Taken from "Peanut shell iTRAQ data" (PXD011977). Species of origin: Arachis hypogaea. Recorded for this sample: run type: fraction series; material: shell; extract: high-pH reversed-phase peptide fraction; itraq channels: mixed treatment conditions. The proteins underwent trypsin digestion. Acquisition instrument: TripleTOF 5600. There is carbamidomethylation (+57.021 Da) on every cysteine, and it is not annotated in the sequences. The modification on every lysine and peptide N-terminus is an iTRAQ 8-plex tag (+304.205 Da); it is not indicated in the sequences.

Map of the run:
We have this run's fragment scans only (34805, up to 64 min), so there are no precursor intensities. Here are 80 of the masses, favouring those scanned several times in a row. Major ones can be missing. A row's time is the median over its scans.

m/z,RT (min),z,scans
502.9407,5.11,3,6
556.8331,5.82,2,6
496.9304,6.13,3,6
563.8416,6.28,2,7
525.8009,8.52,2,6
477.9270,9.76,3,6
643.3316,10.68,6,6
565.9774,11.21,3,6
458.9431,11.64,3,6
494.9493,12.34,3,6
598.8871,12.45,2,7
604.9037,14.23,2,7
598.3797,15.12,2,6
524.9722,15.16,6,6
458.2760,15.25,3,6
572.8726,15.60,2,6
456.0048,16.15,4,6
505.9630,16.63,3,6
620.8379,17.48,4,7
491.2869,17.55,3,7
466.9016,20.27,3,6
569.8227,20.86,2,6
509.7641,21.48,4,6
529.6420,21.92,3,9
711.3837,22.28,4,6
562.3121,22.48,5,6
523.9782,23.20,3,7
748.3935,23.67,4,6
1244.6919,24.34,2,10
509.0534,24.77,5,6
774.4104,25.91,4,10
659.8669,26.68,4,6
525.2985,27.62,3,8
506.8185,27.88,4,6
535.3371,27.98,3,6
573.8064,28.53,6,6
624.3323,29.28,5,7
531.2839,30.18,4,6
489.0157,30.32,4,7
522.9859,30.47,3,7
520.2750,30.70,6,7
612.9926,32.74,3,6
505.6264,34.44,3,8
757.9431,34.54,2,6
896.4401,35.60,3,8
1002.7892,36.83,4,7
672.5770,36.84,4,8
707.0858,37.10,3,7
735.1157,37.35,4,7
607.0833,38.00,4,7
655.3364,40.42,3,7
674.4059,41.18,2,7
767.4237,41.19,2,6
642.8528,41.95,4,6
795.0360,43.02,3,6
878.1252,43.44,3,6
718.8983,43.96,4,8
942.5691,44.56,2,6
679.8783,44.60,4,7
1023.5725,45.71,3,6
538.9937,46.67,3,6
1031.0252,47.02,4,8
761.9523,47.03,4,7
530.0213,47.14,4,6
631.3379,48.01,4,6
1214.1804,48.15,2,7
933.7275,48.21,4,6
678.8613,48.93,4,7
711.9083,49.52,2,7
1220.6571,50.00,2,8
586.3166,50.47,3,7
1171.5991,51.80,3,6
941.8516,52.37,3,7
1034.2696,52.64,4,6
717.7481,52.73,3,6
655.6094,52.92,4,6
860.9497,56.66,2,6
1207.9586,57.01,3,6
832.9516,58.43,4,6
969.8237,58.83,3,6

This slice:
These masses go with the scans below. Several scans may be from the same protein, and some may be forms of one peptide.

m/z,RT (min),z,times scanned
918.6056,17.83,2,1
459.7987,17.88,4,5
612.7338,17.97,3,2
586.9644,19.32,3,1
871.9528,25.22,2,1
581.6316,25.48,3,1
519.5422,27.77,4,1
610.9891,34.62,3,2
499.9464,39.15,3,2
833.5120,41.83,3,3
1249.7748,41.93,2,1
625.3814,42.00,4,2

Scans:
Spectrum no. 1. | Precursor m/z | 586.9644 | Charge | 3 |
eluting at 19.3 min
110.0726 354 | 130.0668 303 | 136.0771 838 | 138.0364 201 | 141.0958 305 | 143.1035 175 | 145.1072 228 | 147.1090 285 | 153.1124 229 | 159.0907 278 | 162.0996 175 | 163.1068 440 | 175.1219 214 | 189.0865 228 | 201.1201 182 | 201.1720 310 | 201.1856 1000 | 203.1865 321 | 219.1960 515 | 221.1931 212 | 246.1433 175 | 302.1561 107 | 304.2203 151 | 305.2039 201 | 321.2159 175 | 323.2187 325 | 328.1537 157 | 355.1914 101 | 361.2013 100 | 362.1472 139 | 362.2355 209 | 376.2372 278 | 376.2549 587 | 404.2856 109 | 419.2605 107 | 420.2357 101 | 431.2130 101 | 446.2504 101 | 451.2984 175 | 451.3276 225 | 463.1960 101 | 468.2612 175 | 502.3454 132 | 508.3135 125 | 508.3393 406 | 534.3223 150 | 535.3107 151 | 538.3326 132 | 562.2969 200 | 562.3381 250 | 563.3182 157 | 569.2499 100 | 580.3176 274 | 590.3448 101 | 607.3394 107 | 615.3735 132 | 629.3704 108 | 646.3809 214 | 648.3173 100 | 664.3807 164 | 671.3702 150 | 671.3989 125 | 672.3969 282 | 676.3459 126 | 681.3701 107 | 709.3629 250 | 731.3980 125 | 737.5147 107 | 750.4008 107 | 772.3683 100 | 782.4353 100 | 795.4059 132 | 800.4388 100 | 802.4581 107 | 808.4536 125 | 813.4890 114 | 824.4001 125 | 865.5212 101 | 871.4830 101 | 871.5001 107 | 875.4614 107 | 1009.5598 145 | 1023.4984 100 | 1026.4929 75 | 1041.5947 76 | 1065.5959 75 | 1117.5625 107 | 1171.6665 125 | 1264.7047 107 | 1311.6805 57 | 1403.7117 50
Marked peaks:
  136.0771 imm. Y
  376.2549 b1
  508.3393 y2
  159.0907 imm. W
  709.3629 b3
  562.3381 b2
  671.3989 y3
  681.3701 a3
  782.4353 y4-18
  800.4388 y4
ID: AWM(ox)YSEYGK
Match probability: 0.99
Alternative assignments: none
Protein: Enoyl reductase (ER) domain-containing protein (Ahy_B06g085054, A0A444YTE4)

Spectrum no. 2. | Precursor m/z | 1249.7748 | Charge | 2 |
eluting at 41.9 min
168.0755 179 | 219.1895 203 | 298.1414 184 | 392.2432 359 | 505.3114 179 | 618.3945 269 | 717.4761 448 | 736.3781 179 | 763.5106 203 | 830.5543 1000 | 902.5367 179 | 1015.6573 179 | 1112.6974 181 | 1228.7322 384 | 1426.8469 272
Marked peaks:
  830.5543 b5
  717.4761 b4
  1228.7322 b11
  392.2432 b1
  1426.8469 y11
  763.5106 y4
  1112.6974 y7
  1015.6573 b8
ID: SILVLGGAGGVGTHVIQLAK
Match probability: 0.90
Alternative assignments: none
Protein: Enoyl reductase (ER) domain-containing protein (Ahy_B06g085054, A0A444YTE4)

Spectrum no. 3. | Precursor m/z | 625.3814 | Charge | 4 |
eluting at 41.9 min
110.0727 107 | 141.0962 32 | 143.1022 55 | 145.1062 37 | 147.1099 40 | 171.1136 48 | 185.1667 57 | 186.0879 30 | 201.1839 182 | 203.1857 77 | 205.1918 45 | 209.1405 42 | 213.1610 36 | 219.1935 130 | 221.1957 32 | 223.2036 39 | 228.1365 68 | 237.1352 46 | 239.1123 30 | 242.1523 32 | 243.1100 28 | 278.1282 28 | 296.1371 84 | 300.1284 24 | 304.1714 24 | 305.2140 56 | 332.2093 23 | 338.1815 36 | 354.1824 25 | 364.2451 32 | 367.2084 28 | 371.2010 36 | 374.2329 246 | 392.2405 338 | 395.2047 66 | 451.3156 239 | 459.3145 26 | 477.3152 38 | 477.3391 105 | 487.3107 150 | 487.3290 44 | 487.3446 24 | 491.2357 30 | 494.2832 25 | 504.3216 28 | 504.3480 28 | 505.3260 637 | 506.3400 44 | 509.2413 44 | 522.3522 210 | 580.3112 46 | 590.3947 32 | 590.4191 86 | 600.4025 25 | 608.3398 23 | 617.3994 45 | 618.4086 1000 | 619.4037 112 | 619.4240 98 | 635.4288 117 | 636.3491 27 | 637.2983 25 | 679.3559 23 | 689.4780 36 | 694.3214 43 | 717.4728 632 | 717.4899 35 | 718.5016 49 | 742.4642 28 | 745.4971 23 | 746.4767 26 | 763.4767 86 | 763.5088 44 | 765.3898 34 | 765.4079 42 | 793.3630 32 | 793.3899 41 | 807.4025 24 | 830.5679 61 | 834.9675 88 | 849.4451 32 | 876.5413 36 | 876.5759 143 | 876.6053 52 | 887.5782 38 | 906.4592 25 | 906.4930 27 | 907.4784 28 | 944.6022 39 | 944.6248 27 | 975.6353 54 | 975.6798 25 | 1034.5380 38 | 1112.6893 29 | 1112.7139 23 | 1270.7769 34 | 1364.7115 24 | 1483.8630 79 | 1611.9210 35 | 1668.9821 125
The same neutral mass as scan 2, at another charge and at about the same time. Shared peaks include that scan's b1, b4, b5, y4 and y7.
Marked peaks:
  618.4086 b3
  505.3260 b2
  717.4728 b4
  392.2405 b1
  451.3156 y1
  522.3522 y2
  487.3107 b2-18
  876.5759 y5
  1668.9821 y15
  635.4288 y3
  110.0727 imm. H
  477.3391 a2
  834.9675 y15(2+)
  590.4191 a3
  1483.8630 y12
  830.5679 b5
  975.6353 y6
  171.1136 internal LG
  237.1352 internal HV
  763.5088 y4
  209.1405 internal HV-28
  944.6022 b7
  887.5782 b6
  338.1815 internal THV
  689.4780 a4
  1611.9210 y14
  1270.7769 y9
  364.2451 a1
  239.1123 internal TH
  186.0879 internal GGA
  746.4767 y4-17
  600.4025 b3-18
  1112.7139 y7
ID: SILVLGGAGGVGTHVIQLAK
Match probability: 0.99
Alternative assignments: none
Protein: Enoyl reductase (ER) domain-containing protein (Ahy_B06g085054, A0A444YTE4)

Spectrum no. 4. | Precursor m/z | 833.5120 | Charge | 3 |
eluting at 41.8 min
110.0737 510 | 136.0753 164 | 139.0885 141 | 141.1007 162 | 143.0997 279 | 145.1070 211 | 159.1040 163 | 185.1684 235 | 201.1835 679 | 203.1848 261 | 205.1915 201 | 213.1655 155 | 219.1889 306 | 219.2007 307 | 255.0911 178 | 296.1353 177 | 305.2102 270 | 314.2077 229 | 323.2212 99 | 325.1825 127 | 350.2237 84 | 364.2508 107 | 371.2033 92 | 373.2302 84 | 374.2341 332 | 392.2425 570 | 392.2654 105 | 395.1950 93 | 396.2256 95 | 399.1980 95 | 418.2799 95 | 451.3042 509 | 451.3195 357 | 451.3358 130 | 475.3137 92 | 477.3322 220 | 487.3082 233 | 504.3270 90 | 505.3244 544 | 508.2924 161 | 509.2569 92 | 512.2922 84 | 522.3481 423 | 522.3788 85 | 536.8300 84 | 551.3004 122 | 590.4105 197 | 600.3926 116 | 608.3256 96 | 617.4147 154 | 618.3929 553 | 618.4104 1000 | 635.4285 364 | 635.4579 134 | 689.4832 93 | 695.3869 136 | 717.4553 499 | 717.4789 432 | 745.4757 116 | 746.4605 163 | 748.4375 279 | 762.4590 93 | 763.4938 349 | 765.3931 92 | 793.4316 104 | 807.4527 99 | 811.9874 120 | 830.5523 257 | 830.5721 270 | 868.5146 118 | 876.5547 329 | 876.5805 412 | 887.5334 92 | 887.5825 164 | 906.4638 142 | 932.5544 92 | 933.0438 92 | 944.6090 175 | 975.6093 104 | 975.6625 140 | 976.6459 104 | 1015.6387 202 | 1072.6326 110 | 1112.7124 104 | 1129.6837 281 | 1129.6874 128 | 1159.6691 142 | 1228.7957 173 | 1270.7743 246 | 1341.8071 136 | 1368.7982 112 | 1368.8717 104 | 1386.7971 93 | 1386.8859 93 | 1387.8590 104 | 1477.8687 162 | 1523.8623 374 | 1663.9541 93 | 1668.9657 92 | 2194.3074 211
The same neutral mass as scan 3, in a different charge state and at about the same time. Shared peaks include that scan's y1, y2, y3, y4, y5, y7, y9 and y15.
Marked peaks:
  618.4104 b3
  392.2425 b1
  505.3244 b2
  110.0737 imm. H
  717.4789 b4
  522.3481 y2
  876.5805 y5
  1523.8623 b14
  635.4285 y3
  451.3195 y1
  763.4938 y4
  830.5721 b5
  305.2102 tag ion
  1270.7743 y9
  477.3322 a2
  1015.6387 b8
  590.4105 a3
  296.1353 internal GTH
  944.6090 b7
  887.5825 b6
  746.4605 y4-17
  975.6625 y6
  1129.6874 b10
  811.9874 b15(2+)
  868.5146 b16(2+)
  600.3926 b3-18
  1368.7982 b13-18
  364.2508 a1
  1112.7124 y7
  689.4832 a4
  762.4590 b14(2+)
  932.5544 b17(2+)
  1668.9657 y15
ID: SILVLGGAGGVGTHVIQLAK
Match probability: 0.99
Alternative assignments: none
Protein: Enoyl reductase (ER) domain-containing protein (Ahy_B06g085054, A0A444YTE4)

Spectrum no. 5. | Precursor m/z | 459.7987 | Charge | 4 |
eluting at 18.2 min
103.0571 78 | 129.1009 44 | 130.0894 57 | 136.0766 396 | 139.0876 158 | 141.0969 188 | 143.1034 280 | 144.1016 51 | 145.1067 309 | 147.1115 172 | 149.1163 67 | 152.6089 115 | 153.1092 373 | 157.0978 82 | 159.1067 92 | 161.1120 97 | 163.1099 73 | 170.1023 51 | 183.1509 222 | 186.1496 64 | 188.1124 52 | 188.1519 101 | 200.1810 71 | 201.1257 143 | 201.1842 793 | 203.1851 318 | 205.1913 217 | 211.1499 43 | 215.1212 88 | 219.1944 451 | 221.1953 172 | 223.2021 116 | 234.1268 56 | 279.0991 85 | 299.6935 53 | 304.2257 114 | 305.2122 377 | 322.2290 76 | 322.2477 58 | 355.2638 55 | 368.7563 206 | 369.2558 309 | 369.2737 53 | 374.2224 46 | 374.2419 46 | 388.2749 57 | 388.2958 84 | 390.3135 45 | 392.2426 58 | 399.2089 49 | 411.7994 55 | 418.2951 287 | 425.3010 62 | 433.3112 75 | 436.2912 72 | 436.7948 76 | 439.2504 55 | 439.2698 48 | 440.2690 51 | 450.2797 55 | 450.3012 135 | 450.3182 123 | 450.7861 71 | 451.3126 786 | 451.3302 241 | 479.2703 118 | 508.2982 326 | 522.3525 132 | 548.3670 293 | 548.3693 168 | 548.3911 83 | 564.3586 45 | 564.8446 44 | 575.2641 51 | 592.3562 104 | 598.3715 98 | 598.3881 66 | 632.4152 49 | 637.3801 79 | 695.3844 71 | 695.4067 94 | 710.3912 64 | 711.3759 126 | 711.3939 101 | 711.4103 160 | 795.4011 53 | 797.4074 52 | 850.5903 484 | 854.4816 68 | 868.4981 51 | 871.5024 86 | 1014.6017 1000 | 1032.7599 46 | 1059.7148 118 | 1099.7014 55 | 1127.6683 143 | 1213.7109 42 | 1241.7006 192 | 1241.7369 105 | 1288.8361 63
Marked peaks:
  451.3126 y1
  850.5903 b2
  305.2122 tag ion
  418.2951 b1
  548.3693 y2
  522.3525 b4-17(2+)
  1288.8361 b6
ID: IKPIIDPK
Match probability: 0.90
Alternative assignments: none
Protein: Enoyl reductase (ER) domain-containing protein (Ahy_B06g085054, A0A444YTE4)

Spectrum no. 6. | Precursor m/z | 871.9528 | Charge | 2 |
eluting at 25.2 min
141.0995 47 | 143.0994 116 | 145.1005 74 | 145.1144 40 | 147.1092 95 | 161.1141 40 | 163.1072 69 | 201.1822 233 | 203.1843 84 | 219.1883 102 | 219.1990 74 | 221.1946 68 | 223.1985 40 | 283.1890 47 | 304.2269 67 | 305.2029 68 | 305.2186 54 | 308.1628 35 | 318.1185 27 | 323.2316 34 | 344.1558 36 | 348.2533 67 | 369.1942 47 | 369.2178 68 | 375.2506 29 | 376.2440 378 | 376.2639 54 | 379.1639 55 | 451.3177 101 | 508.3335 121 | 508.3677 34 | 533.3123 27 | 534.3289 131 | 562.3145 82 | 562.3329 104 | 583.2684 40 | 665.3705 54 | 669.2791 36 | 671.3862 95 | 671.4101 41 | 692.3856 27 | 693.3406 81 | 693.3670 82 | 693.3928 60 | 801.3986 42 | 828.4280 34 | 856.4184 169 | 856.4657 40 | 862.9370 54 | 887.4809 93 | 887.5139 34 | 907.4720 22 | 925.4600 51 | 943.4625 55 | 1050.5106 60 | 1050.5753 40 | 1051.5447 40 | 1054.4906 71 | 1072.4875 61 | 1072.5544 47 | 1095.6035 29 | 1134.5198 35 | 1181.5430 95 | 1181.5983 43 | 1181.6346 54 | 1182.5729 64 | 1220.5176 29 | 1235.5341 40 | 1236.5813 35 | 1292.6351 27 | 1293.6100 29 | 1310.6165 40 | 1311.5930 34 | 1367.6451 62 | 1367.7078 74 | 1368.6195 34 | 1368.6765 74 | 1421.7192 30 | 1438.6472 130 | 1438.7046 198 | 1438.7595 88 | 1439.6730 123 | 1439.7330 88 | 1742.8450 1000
Compared with scan 1, the neutral mass is about 15.98 Da lighter. The peaks in common include scan 1's b2, y2 and y3. Shifted by that mass: that scan's b3 to 693.3670.
Marked peaks:
  376.2440 b1
  856.4184 b4
  534.3289 a2
  508.3335 y2
  562.3329 b2
  451.3177 y1
  887.4809 y5
  693.3670 b3
  1054.4906 b6-18
  348.2533 a1
  1367.6451 y8
  1072.4875 b6
  943.4625 b5
  862.9370 precursor-18(2+)
  665.3705 a3
  925.4600 b5-18
  1181.5983 y7
  671.4101 y3
ID: AWMYSEYGK
Match probability: 0.99
Alternative assignments: none
Protein: Enoyl reductase (ER) domain-containing protein (Ahy_B06g085054, A0A444YTE4)

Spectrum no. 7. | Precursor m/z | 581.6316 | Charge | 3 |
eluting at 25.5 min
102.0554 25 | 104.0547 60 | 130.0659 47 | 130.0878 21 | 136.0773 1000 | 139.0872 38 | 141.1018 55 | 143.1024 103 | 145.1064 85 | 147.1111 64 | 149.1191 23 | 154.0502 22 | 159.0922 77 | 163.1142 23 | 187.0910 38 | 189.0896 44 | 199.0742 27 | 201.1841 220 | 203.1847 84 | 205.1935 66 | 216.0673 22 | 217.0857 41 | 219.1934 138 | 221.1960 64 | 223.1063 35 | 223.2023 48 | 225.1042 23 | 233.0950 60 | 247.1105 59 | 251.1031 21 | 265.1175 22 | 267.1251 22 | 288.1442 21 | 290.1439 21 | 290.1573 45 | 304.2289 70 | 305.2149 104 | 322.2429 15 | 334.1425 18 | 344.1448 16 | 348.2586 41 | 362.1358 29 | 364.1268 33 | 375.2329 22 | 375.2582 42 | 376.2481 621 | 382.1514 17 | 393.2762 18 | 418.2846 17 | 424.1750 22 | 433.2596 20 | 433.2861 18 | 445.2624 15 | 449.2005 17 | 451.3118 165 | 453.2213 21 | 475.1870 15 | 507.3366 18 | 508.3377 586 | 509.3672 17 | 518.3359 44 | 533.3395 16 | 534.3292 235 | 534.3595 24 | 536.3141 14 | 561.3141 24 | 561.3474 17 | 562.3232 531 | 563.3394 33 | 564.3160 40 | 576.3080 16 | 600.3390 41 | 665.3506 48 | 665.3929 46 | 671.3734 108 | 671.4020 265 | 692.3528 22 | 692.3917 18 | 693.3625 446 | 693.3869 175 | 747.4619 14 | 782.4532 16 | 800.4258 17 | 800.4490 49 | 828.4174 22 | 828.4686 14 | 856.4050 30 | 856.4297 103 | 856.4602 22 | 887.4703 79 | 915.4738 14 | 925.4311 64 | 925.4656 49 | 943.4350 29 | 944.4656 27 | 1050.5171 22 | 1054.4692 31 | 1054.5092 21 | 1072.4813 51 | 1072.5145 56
The same neutral mass as scan 6, in a different charge state and at about the same time. Recurring here: that scan's b1, b2, b3, b4, y1, y2, y3 and y5.
Marked peaks:
  136.0773 imm. Y
  376.2481 b1
  508.3377 y2
  562.3232 b2
  693.3625 b3
  671.4020 y3
  534.3292 a2
  451.3118 y1
  856.4297 b4
  887.4703 y5
  159.0922 imm. W
  104.0547 imm. M
  1072.5145 b6
  925.4656 b5-18
  800.4490 y4
  348.2586 a1
  223.1063 internal YS-28
  102.0554 imm. E
  1054.5092 b6-18
  251.1031 internal YS
ID: AWMYSEYGK
Match probability: 0.99
Alternative assignments: none
Protein: Enoyl reductase (ER) domain-containing protein (Ahy_B06g085054, A0A444YTE4)

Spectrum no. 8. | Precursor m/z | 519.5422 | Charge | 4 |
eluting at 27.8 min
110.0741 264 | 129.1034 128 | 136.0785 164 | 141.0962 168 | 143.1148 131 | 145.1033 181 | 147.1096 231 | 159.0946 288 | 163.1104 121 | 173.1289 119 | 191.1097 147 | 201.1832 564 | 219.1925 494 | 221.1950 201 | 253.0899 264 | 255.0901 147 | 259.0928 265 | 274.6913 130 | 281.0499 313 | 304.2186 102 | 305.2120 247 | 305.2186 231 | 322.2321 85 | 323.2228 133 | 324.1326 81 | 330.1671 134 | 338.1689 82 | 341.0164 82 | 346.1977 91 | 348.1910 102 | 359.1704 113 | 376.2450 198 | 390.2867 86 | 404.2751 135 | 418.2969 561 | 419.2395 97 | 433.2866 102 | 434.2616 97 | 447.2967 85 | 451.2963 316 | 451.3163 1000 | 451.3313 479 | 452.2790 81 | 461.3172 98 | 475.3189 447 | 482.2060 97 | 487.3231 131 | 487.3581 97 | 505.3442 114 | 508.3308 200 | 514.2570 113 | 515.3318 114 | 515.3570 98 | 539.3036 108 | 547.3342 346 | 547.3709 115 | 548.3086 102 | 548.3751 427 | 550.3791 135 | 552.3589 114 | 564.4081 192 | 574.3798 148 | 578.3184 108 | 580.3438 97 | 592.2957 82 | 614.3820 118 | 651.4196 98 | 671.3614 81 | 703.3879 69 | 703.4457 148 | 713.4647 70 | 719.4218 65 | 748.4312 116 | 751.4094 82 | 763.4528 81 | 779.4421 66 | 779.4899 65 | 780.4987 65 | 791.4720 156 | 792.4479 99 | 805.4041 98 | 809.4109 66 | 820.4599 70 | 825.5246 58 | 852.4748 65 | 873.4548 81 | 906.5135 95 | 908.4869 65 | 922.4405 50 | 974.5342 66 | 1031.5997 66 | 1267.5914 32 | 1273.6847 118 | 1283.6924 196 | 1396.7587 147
Marked peaks:
  451.3163 y1
  418.2969 b1
  475.3189 b2
  548.3751 y2
  110.0741 imm. H
  305.2120 tag ion
  1283.6924 b10
  574.3798 b3
  1396.7587 b11
  330.1671 internal EVT
  274.6913 y2(2+)
  1273.6847 y9
  578.3184 y8-17(2+)
  751.4094 y11(2+)
  324.1326 internal AHD
  1031.5997 b8
ID: LGVEVTGAHDLMPK
Match probability: 0.99
Alternative assignments: none
Protein: C2 domain-containing protein (Ahy_A02g010083, A0A445EJ13)

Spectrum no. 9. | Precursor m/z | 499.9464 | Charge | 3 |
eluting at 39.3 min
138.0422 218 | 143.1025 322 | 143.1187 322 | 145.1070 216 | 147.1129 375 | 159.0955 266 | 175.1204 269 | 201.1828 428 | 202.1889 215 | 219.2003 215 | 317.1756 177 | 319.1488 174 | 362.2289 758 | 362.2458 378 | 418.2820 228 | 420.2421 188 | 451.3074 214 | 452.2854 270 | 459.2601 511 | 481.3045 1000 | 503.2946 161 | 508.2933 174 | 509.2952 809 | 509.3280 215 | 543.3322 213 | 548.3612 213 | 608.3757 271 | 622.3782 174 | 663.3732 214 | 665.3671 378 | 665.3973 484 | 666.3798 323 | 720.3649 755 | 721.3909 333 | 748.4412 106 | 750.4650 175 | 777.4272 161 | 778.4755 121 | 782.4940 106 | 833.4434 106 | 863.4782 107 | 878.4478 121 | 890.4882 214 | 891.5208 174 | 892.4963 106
Marked peaks:
  481.3045 a2
  509.2952 b2
  362.2289 b1
  720.3649 y7
  459.2601 y4
  665.3973 b4
  608.3757 b3
  175.1204 y1
  890.4882 y9
  778.4755 b5
ID: GFVGLGGFGNIR
Match probability: 0.98
Alternative assignments: none
Protein: CYTH domain-containing protein (Ahy_A01g001287, A0A445EMM1)

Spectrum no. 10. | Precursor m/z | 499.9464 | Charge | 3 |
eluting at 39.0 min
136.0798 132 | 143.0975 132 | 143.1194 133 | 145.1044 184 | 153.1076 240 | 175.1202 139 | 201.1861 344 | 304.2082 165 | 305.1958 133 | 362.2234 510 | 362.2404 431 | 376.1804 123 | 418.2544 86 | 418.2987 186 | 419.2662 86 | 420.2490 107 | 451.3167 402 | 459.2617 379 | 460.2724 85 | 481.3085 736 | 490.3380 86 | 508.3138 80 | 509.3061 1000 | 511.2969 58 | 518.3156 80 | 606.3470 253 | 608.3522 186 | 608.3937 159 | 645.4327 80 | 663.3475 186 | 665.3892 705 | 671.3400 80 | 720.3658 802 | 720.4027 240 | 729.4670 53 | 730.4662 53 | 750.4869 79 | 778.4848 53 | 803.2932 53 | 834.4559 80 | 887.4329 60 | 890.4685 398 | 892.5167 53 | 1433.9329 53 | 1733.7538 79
Same precursor as scan 9 and at about the same time. Recurring here: that scan's b2, b4, b5, y1, y4, y7 and y9.
Marked peaks:
  509.3061 b2
  720.3658 y7
  481.3085 a2
  665.3892 b4
  362.2404 b1
  890.4685 y9
  459.2617 y4
  606.3470 y5
  663.3475 y6
  175.1202 y1
  778.4848 b5
  892.5167 b7
ID: GFVGLGGFGNIR
Match probability: 0.99
Alternative assignments: none
Protein: CYTH domain-containing protein (Ahy_A01g001287, A0A445EMM1)

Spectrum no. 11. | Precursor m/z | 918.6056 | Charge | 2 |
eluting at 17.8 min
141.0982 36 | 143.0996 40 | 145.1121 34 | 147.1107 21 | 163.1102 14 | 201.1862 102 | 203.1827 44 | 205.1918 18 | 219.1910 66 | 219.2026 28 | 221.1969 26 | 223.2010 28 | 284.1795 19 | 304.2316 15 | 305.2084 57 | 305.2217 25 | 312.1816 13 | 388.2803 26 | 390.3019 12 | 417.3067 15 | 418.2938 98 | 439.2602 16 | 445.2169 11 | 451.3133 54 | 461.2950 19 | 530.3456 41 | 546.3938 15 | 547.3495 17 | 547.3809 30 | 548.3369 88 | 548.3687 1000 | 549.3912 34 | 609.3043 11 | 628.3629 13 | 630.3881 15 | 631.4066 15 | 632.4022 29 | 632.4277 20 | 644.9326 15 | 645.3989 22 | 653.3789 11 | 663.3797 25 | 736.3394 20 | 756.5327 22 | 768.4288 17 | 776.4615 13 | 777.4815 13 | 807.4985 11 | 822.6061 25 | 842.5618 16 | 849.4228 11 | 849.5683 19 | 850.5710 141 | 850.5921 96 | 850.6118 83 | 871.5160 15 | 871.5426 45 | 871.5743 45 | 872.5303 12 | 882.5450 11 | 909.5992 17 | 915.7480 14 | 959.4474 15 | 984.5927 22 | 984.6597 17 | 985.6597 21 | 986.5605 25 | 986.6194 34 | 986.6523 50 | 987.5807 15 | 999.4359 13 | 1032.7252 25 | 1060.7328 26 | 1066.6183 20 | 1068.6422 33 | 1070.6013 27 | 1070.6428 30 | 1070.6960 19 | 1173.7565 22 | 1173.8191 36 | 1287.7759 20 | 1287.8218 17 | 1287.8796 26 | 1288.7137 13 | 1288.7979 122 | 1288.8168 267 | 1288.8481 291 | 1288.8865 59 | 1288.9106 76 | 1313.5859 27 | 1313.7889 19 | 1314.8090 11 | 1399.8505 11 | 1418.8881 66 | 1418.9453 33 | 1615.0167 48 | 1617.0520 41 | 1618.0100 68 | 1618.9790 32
Same neutral mass as scan 5, at another charge and at about the same time. Recurring here: scan 5's b1, b2, b6, y1 and y2.
Marked peaks:
  548.3687 y2
  1288.8481 b6
  418.2938 b1
  850.5921 b2
  451.3133 y1
  871.5426 y5-18
  1173.8191 b5
  986.6194 y6
  1418.9453 y7
  1060.7328 b4
  822.6061 a2
  756.5327 internal KPII
  645.3989 y3-18
  909.5992 precursor-18(2+)
  644.9326 b6(2+)
  872.5303 y5-17
  390.3019 a1
ID: IKPIIDPK
Match probability: 0.90
Alternative assignments: none
Protein: Enoyl reductase (ER) domain-containing protein (Ahy_B06g085054, A0A444YTE4)

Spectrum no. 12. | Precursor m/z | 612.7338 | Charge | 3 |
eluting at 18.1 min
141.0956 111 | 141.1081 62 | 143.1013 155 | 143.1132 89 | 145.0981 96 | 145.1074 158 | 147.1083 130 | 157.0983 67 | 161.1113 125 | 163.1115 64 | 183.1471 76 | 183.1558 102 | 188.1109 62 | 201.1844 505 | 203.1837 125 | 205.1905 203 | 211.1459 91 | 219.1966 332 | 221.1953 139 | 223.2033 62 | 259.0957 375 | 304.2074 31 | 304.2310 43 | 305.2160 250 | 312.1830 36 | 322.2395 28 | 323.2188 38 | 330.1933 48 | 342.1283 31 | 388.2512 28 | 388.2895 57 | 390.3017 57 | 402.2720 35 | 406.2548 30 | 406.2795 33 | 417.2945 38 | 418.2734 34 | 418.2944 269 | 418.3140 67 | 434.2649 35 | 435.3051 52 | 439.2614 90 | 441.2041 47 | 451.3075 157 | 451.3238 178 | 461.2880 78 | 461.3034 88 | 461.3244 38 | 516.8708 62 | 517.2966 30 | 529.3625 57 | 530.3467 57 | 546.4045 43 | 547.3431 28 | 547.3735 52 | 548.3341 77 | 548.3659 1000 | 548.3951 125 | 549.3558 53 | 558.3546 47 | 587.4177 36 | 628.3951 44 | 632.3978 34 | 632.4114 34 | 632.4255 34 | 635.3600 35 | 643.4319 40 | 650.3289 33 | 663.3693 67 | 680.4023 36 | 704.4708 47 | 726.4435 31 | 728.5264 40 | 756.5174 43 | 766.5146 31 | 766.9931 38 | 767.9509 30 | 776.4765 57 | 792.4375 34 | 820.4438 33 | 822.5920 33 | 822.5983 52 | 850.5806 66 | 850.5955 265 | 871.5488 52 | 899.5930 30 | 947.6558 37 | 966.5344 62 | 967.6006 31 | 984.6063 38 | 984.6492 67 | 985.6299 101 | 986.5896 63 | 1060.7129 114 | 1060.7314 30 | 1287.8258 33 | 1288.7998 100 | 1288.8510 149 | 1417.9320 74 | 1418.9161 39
Same neutral mass as scan 5, at another charge and at about the same time. The peaks in common include scan 5's b1, b2, b6, y1 and y2.
Marked peaks:
  548.3659 y2
  418.2944 b1
  850.5955 b2
  451.3238 y1
  1288.8510 b6
  390.3017 a1
  776.4765 y4
  871.5488 y5-18
  822.5983 a2
  1418.9161 y7
  417.2945 b2-17(2+)
  947.6558 b3
  587.4177 b5(2+)
  1060.7314 b4
ID: IKPIIDPK
Match probability: 0.99
Alternative assignments: none
Protein: Enoyl reductase (ER) domain-containing protein (Ahy_B06g085054, A0A444YTE4)

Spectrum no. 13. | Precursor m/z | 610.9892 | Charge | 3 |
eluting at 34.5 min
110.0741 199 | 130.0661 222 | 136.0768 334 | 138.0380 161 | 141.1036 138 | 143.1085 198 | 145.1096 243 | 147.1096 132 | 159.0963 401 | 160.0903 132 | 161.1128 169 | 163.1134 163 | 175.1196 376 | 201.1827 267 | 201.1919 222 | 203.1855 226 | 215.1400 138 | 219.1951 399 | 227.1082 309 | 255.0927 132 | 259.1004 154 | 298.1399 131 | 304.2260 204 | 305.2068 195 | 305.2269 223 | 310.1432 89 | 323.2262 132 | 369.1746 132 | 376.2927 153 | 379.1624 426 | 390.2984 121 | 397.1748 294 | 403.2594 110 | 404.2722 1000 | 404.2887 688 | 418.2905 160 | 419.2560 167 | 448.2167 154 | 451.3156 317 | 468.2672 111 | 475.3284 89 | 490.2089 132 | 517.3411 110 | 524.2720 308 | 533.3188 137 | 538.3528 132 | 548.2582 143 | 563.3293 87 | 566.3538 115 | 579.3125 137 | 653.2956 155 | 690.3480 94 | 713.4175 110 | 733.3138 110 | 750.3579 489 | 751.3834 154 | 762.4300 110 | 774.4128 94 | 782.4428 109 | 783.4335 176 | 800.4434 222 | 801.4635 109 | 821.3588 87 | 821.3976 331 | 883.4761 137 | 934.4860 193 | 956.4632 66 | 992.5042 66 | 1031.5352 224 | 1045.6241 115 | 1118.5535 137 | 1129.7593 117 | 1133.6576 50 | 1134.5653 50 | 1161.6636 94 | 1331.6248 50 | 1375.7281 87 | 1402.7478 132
Marked peaks:
  404.2887 b1
  750.3579 y5
  175.1196 y1
  136.0768 imm. Y
  821.3976 y6
  524.2720 y3
  397.1748 internal PPDS
  1031.5352 y8
  800.4434 b5
  934.4860 y7
  653.2956 y4
  376.2927 a1
  1118.5535 y9
  298.1399 internal APE
  713.4175 b4
  782.4428 b5-18
  310.1432 internal PPD
ID: VPPDSPLAPEWYR
Match probability: 0.99
Alternative assignments: none
Protein: C2 domain-containing protein (Ahy_A02g010083, A0A445EJ13)

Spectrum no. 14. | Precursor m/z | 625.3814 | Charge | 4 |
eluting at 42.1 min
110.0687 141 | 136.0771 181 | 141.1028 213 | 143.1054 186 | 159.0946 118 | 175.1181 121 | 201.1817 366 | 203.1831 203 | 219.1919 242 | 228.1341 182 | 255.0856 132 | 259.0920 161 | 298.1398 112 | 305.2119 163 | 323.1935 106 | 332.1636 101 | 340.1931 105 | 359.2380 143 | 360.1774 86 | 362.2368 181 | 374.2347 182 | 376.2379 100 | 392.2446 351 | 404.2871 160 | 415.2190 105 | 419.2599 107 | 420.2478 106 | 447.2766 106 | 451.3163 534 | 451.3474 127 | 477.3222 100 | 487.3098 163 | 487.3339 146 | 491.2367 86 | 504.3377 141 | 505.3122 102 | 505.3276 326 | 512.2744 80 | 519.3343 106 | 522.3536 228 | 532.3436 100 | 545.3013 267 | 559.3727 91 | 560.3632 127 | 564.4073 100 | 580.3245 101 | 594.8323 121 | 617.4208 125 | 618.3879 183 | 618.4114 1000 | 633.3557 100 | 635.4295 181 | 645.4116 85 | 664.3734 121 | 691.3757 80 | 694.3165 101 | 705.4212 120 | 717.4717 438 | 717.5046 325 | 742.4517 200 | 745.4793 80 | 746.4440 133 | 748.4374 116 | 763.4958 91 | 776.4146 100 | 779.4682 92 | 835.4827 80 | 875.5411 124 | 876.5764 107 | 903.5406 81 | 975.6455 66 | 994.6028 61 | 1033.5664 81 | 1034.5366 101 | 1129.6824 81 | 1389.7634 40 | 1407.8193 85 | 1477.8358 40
The same precursor as scan 3 and at about the same time. Recurring here: scan 3's b2, b3, b4, y1, y2, y4, y5 and y6.
Marked peaks:
  618.4114 b3
  451.3163 y1
  717.4717 b4
  392.2446 b1
  505.3276 b2
  522.3536 y2
  742.4517 y12(2+)
  228.1341 internal LGG
  305.2119 tag ion
  110.0687 imm. H
  705.4212 y11-17(2+)
  876.5764 y5
  763.4958 y4
  1129.6824 b10
  745.4793 y4-18
  975.6455 y6
ID: SILVLGGAGGVGTHVIQLAK
Match probability: 0.99
Alternative assignments: none
Protein: Enoyl reductase (ER) domain-containing protein (Ahy_B06g085054, A0A444YTE4)

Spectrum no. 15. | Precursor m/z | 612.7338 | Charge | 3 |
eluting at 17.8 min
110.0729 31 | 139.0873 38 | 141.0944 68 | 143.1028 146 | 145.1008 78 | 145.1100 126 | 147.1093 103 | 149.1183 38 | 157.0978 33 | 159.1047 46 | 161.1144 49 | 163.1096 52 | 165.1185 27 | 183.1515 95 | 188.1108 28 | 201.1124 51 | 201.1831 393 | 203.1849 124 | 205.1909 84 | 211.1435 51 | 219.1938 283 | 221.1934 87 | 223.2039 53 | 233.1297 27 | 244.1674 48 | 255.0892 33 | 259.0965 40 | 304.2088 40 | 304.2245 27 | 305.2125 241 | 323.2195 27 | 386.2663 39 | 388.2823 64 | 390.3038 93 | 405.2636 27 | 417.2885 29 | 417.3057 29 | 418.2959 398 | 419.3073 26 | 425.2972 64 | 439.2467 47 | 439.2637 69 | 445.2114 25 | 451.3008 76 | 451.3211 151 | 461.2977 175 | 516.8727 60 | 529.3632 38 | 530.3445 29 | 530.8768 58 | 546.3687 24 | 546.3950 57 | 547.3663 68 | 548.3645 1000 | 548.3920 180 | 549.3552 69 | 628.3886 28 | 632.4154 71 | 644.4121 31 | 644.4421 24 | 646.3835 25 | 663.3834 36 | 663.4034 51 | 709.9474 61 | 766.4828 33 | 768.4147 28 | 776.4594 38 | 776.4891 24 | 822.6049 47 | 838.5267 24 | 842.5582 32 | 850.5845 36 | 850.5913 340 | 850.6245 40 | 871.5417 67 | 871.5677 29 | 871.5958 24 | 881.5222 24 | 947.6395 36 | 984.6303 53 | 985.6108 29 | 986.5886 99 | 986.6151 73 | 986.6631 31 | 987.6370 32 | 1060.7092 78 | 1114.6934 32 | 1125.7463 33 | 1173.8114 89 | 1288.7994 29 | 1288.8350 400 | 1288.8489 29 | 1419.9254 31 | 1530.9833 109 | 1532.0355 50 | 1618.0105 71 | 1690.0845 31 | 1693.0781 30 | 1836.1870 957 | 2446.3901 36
The same precursor as scan 12 and at about the same time. Recurring here: scan 12's b1, b2, b3, b6, y1, y2 and y4.
Marked peaks:
  548.3645 y2
  418.2959 b1
  850.5913 b2
  305.2125 tag ion
  451.3211 y1
  390.3038 a1
  1173.8114 b5
  986.6151 y6
  530.8768 b4(2+)
  663.4034 y3
  822.6049 a2
  947.6395 b3
  1288.8489 b6
  871.5677 y5-18
  417.2885 b2-17(2+)
  646.3835 y3-17
  776.4891 y4
ID: IKPIIDPK
Match probability: 0.99
Alternative assignments: none
Protein: Enoyl reductase (ER) domain-containing protein (Ahy_B06g085054, A0A444YTE4)

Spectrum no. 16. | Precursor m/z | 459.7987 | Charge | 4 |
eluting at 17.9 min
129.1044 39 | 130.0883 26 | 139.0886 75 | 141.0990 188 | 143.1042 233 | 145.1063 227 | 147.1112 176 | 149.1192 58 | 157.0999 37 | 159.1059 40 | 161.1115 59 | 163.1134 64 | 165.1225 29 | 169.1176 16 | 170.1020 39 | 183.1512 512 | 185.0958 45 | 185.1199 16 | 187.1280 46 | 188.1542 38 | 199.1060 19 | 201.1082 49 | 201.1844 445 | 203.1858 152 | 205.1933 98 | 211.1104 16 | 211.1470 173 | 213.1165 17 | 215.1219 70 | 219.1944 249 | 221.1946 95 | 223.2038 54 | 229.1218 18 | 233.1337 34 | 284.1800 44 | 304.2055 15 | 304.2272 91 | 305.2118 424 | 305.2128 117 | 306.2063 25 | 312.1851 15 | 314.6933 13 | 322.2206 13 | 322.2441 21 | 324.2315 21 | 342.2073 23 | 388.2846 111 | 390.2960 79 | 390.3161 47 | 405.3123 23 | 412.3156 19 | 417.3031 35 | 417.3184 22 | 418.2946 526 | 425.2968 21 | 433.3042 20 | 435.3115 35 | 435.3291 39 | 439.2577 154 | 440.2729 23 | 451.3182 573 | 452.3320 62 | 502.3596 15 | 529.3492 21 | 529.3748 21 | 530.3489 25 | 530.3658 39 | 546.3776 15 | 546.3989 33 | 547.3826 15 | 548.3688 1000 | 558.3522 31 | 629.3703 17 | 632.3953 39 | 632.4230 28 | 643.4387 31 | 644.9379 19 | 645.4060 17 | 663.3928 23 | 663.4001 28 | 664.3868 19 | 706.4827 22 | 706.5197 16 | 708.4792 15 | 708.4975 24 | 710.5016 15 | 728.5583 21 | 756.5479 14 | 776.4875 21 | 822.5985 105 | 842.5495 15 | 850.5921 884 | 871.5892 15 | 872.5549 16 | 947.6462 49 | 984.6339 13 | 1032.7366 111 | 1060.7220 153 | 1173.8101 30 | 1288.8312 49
Same precursor as scan 5 and at about the same time. The peaks in common include scan 5's b1, b2, b6, y1 and y2.
Marked peaks:
  548.3688 y2
  850.5921 b2
  451.3182 y1
  418.2946 b1
  305.2118 tag ion
  1060.7220 b4
  1032.7366 a4
  822.5985 a2
  390.2960 a1
  947.6462 b3
  1288.8312 b6
  643.4387 internal KPI
  1173.8101 b5
  663.4001 y3
  776.4875 y4
  433.3042 y1-18
  644.9379 b6(2+)
  872.5549 y5-17
ID: IKPIIDPK
Match probability: 0.99
Alternative assignments: none
Protein: Enoyl reductase (ER) domain-containing protein (Ahy_B06g085054, A0A444YTE4)

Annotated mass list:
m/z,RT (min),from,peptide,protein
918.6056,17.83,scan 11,IKPIIDPK,Enoyl reductase (ER) domain-containing protein (A0A444YTE4)
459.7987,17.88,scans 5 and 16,IKPIIDPK,Enoyl reductase (ER) domain-containing protein (A0A444YTE4)
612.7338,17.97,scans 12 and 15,IKPIIDPK,Enoyl reductase (ER) domain-containing protein (A0A444YTE4)
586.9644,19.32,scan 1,AWM(ox)YSEYGK,Enoyl reductase (ER) domain-containing protein (A0A444YTE4)
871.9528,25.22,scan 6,AWMYSEYGK,Enoyl reductase (ER) domain-containing protein (A0A444YTE4)
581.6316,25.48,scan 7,AWMYSEYGK,Enoyl reductase (ER) domain-containing protein (A0A444YTE4)
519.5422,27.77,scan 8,LGVEVTGAHDLMPK,C2 domain-containing protein (A0A445EJ13)
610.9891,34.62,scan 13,VPPDSPLAPEWYR,C2 domain-containing protein (A0A445EJ13)
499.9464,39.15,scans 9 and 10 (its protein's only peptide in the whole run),GFVGLGGFGNIR,CYTH domain-containing protein (A0A445EMM1) (rests on one peptide)
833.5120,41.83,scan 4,SILVLGGAGGVGTHVIQLAK,Enoyl reductase (ER) domain-containing protein (A0A444YTE4)
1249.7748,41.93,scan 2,SILVLGGAGGVGTHVIQLAK,Enoyl reductase (ER) domain-containing protein (A0A444YTE4)
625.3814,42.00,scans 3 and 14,SILVLGGAGGVGTHVIQLAK,Enoyl reductase (ER) domain-containing protein (A0A444YTE4)

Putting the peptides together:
- Scans 1, 2, 3, 4, 5, 6, 7, 11, 12, 14, 15 and 16: 3 peptides of Enoyl reductase (ER) domain-containing protein (Ahy_B06g085054, A0A444YTE4). These scans cover residues 11-19, 161-180 and 281-288 of its 318 residues.
- Scans 8 and 13: 2 peptides of C2 domain-containing protein (Ahy_A02g010083, A0A445EJ13). These scans cover residues 6-19 and 361-373 of its 1005 residues.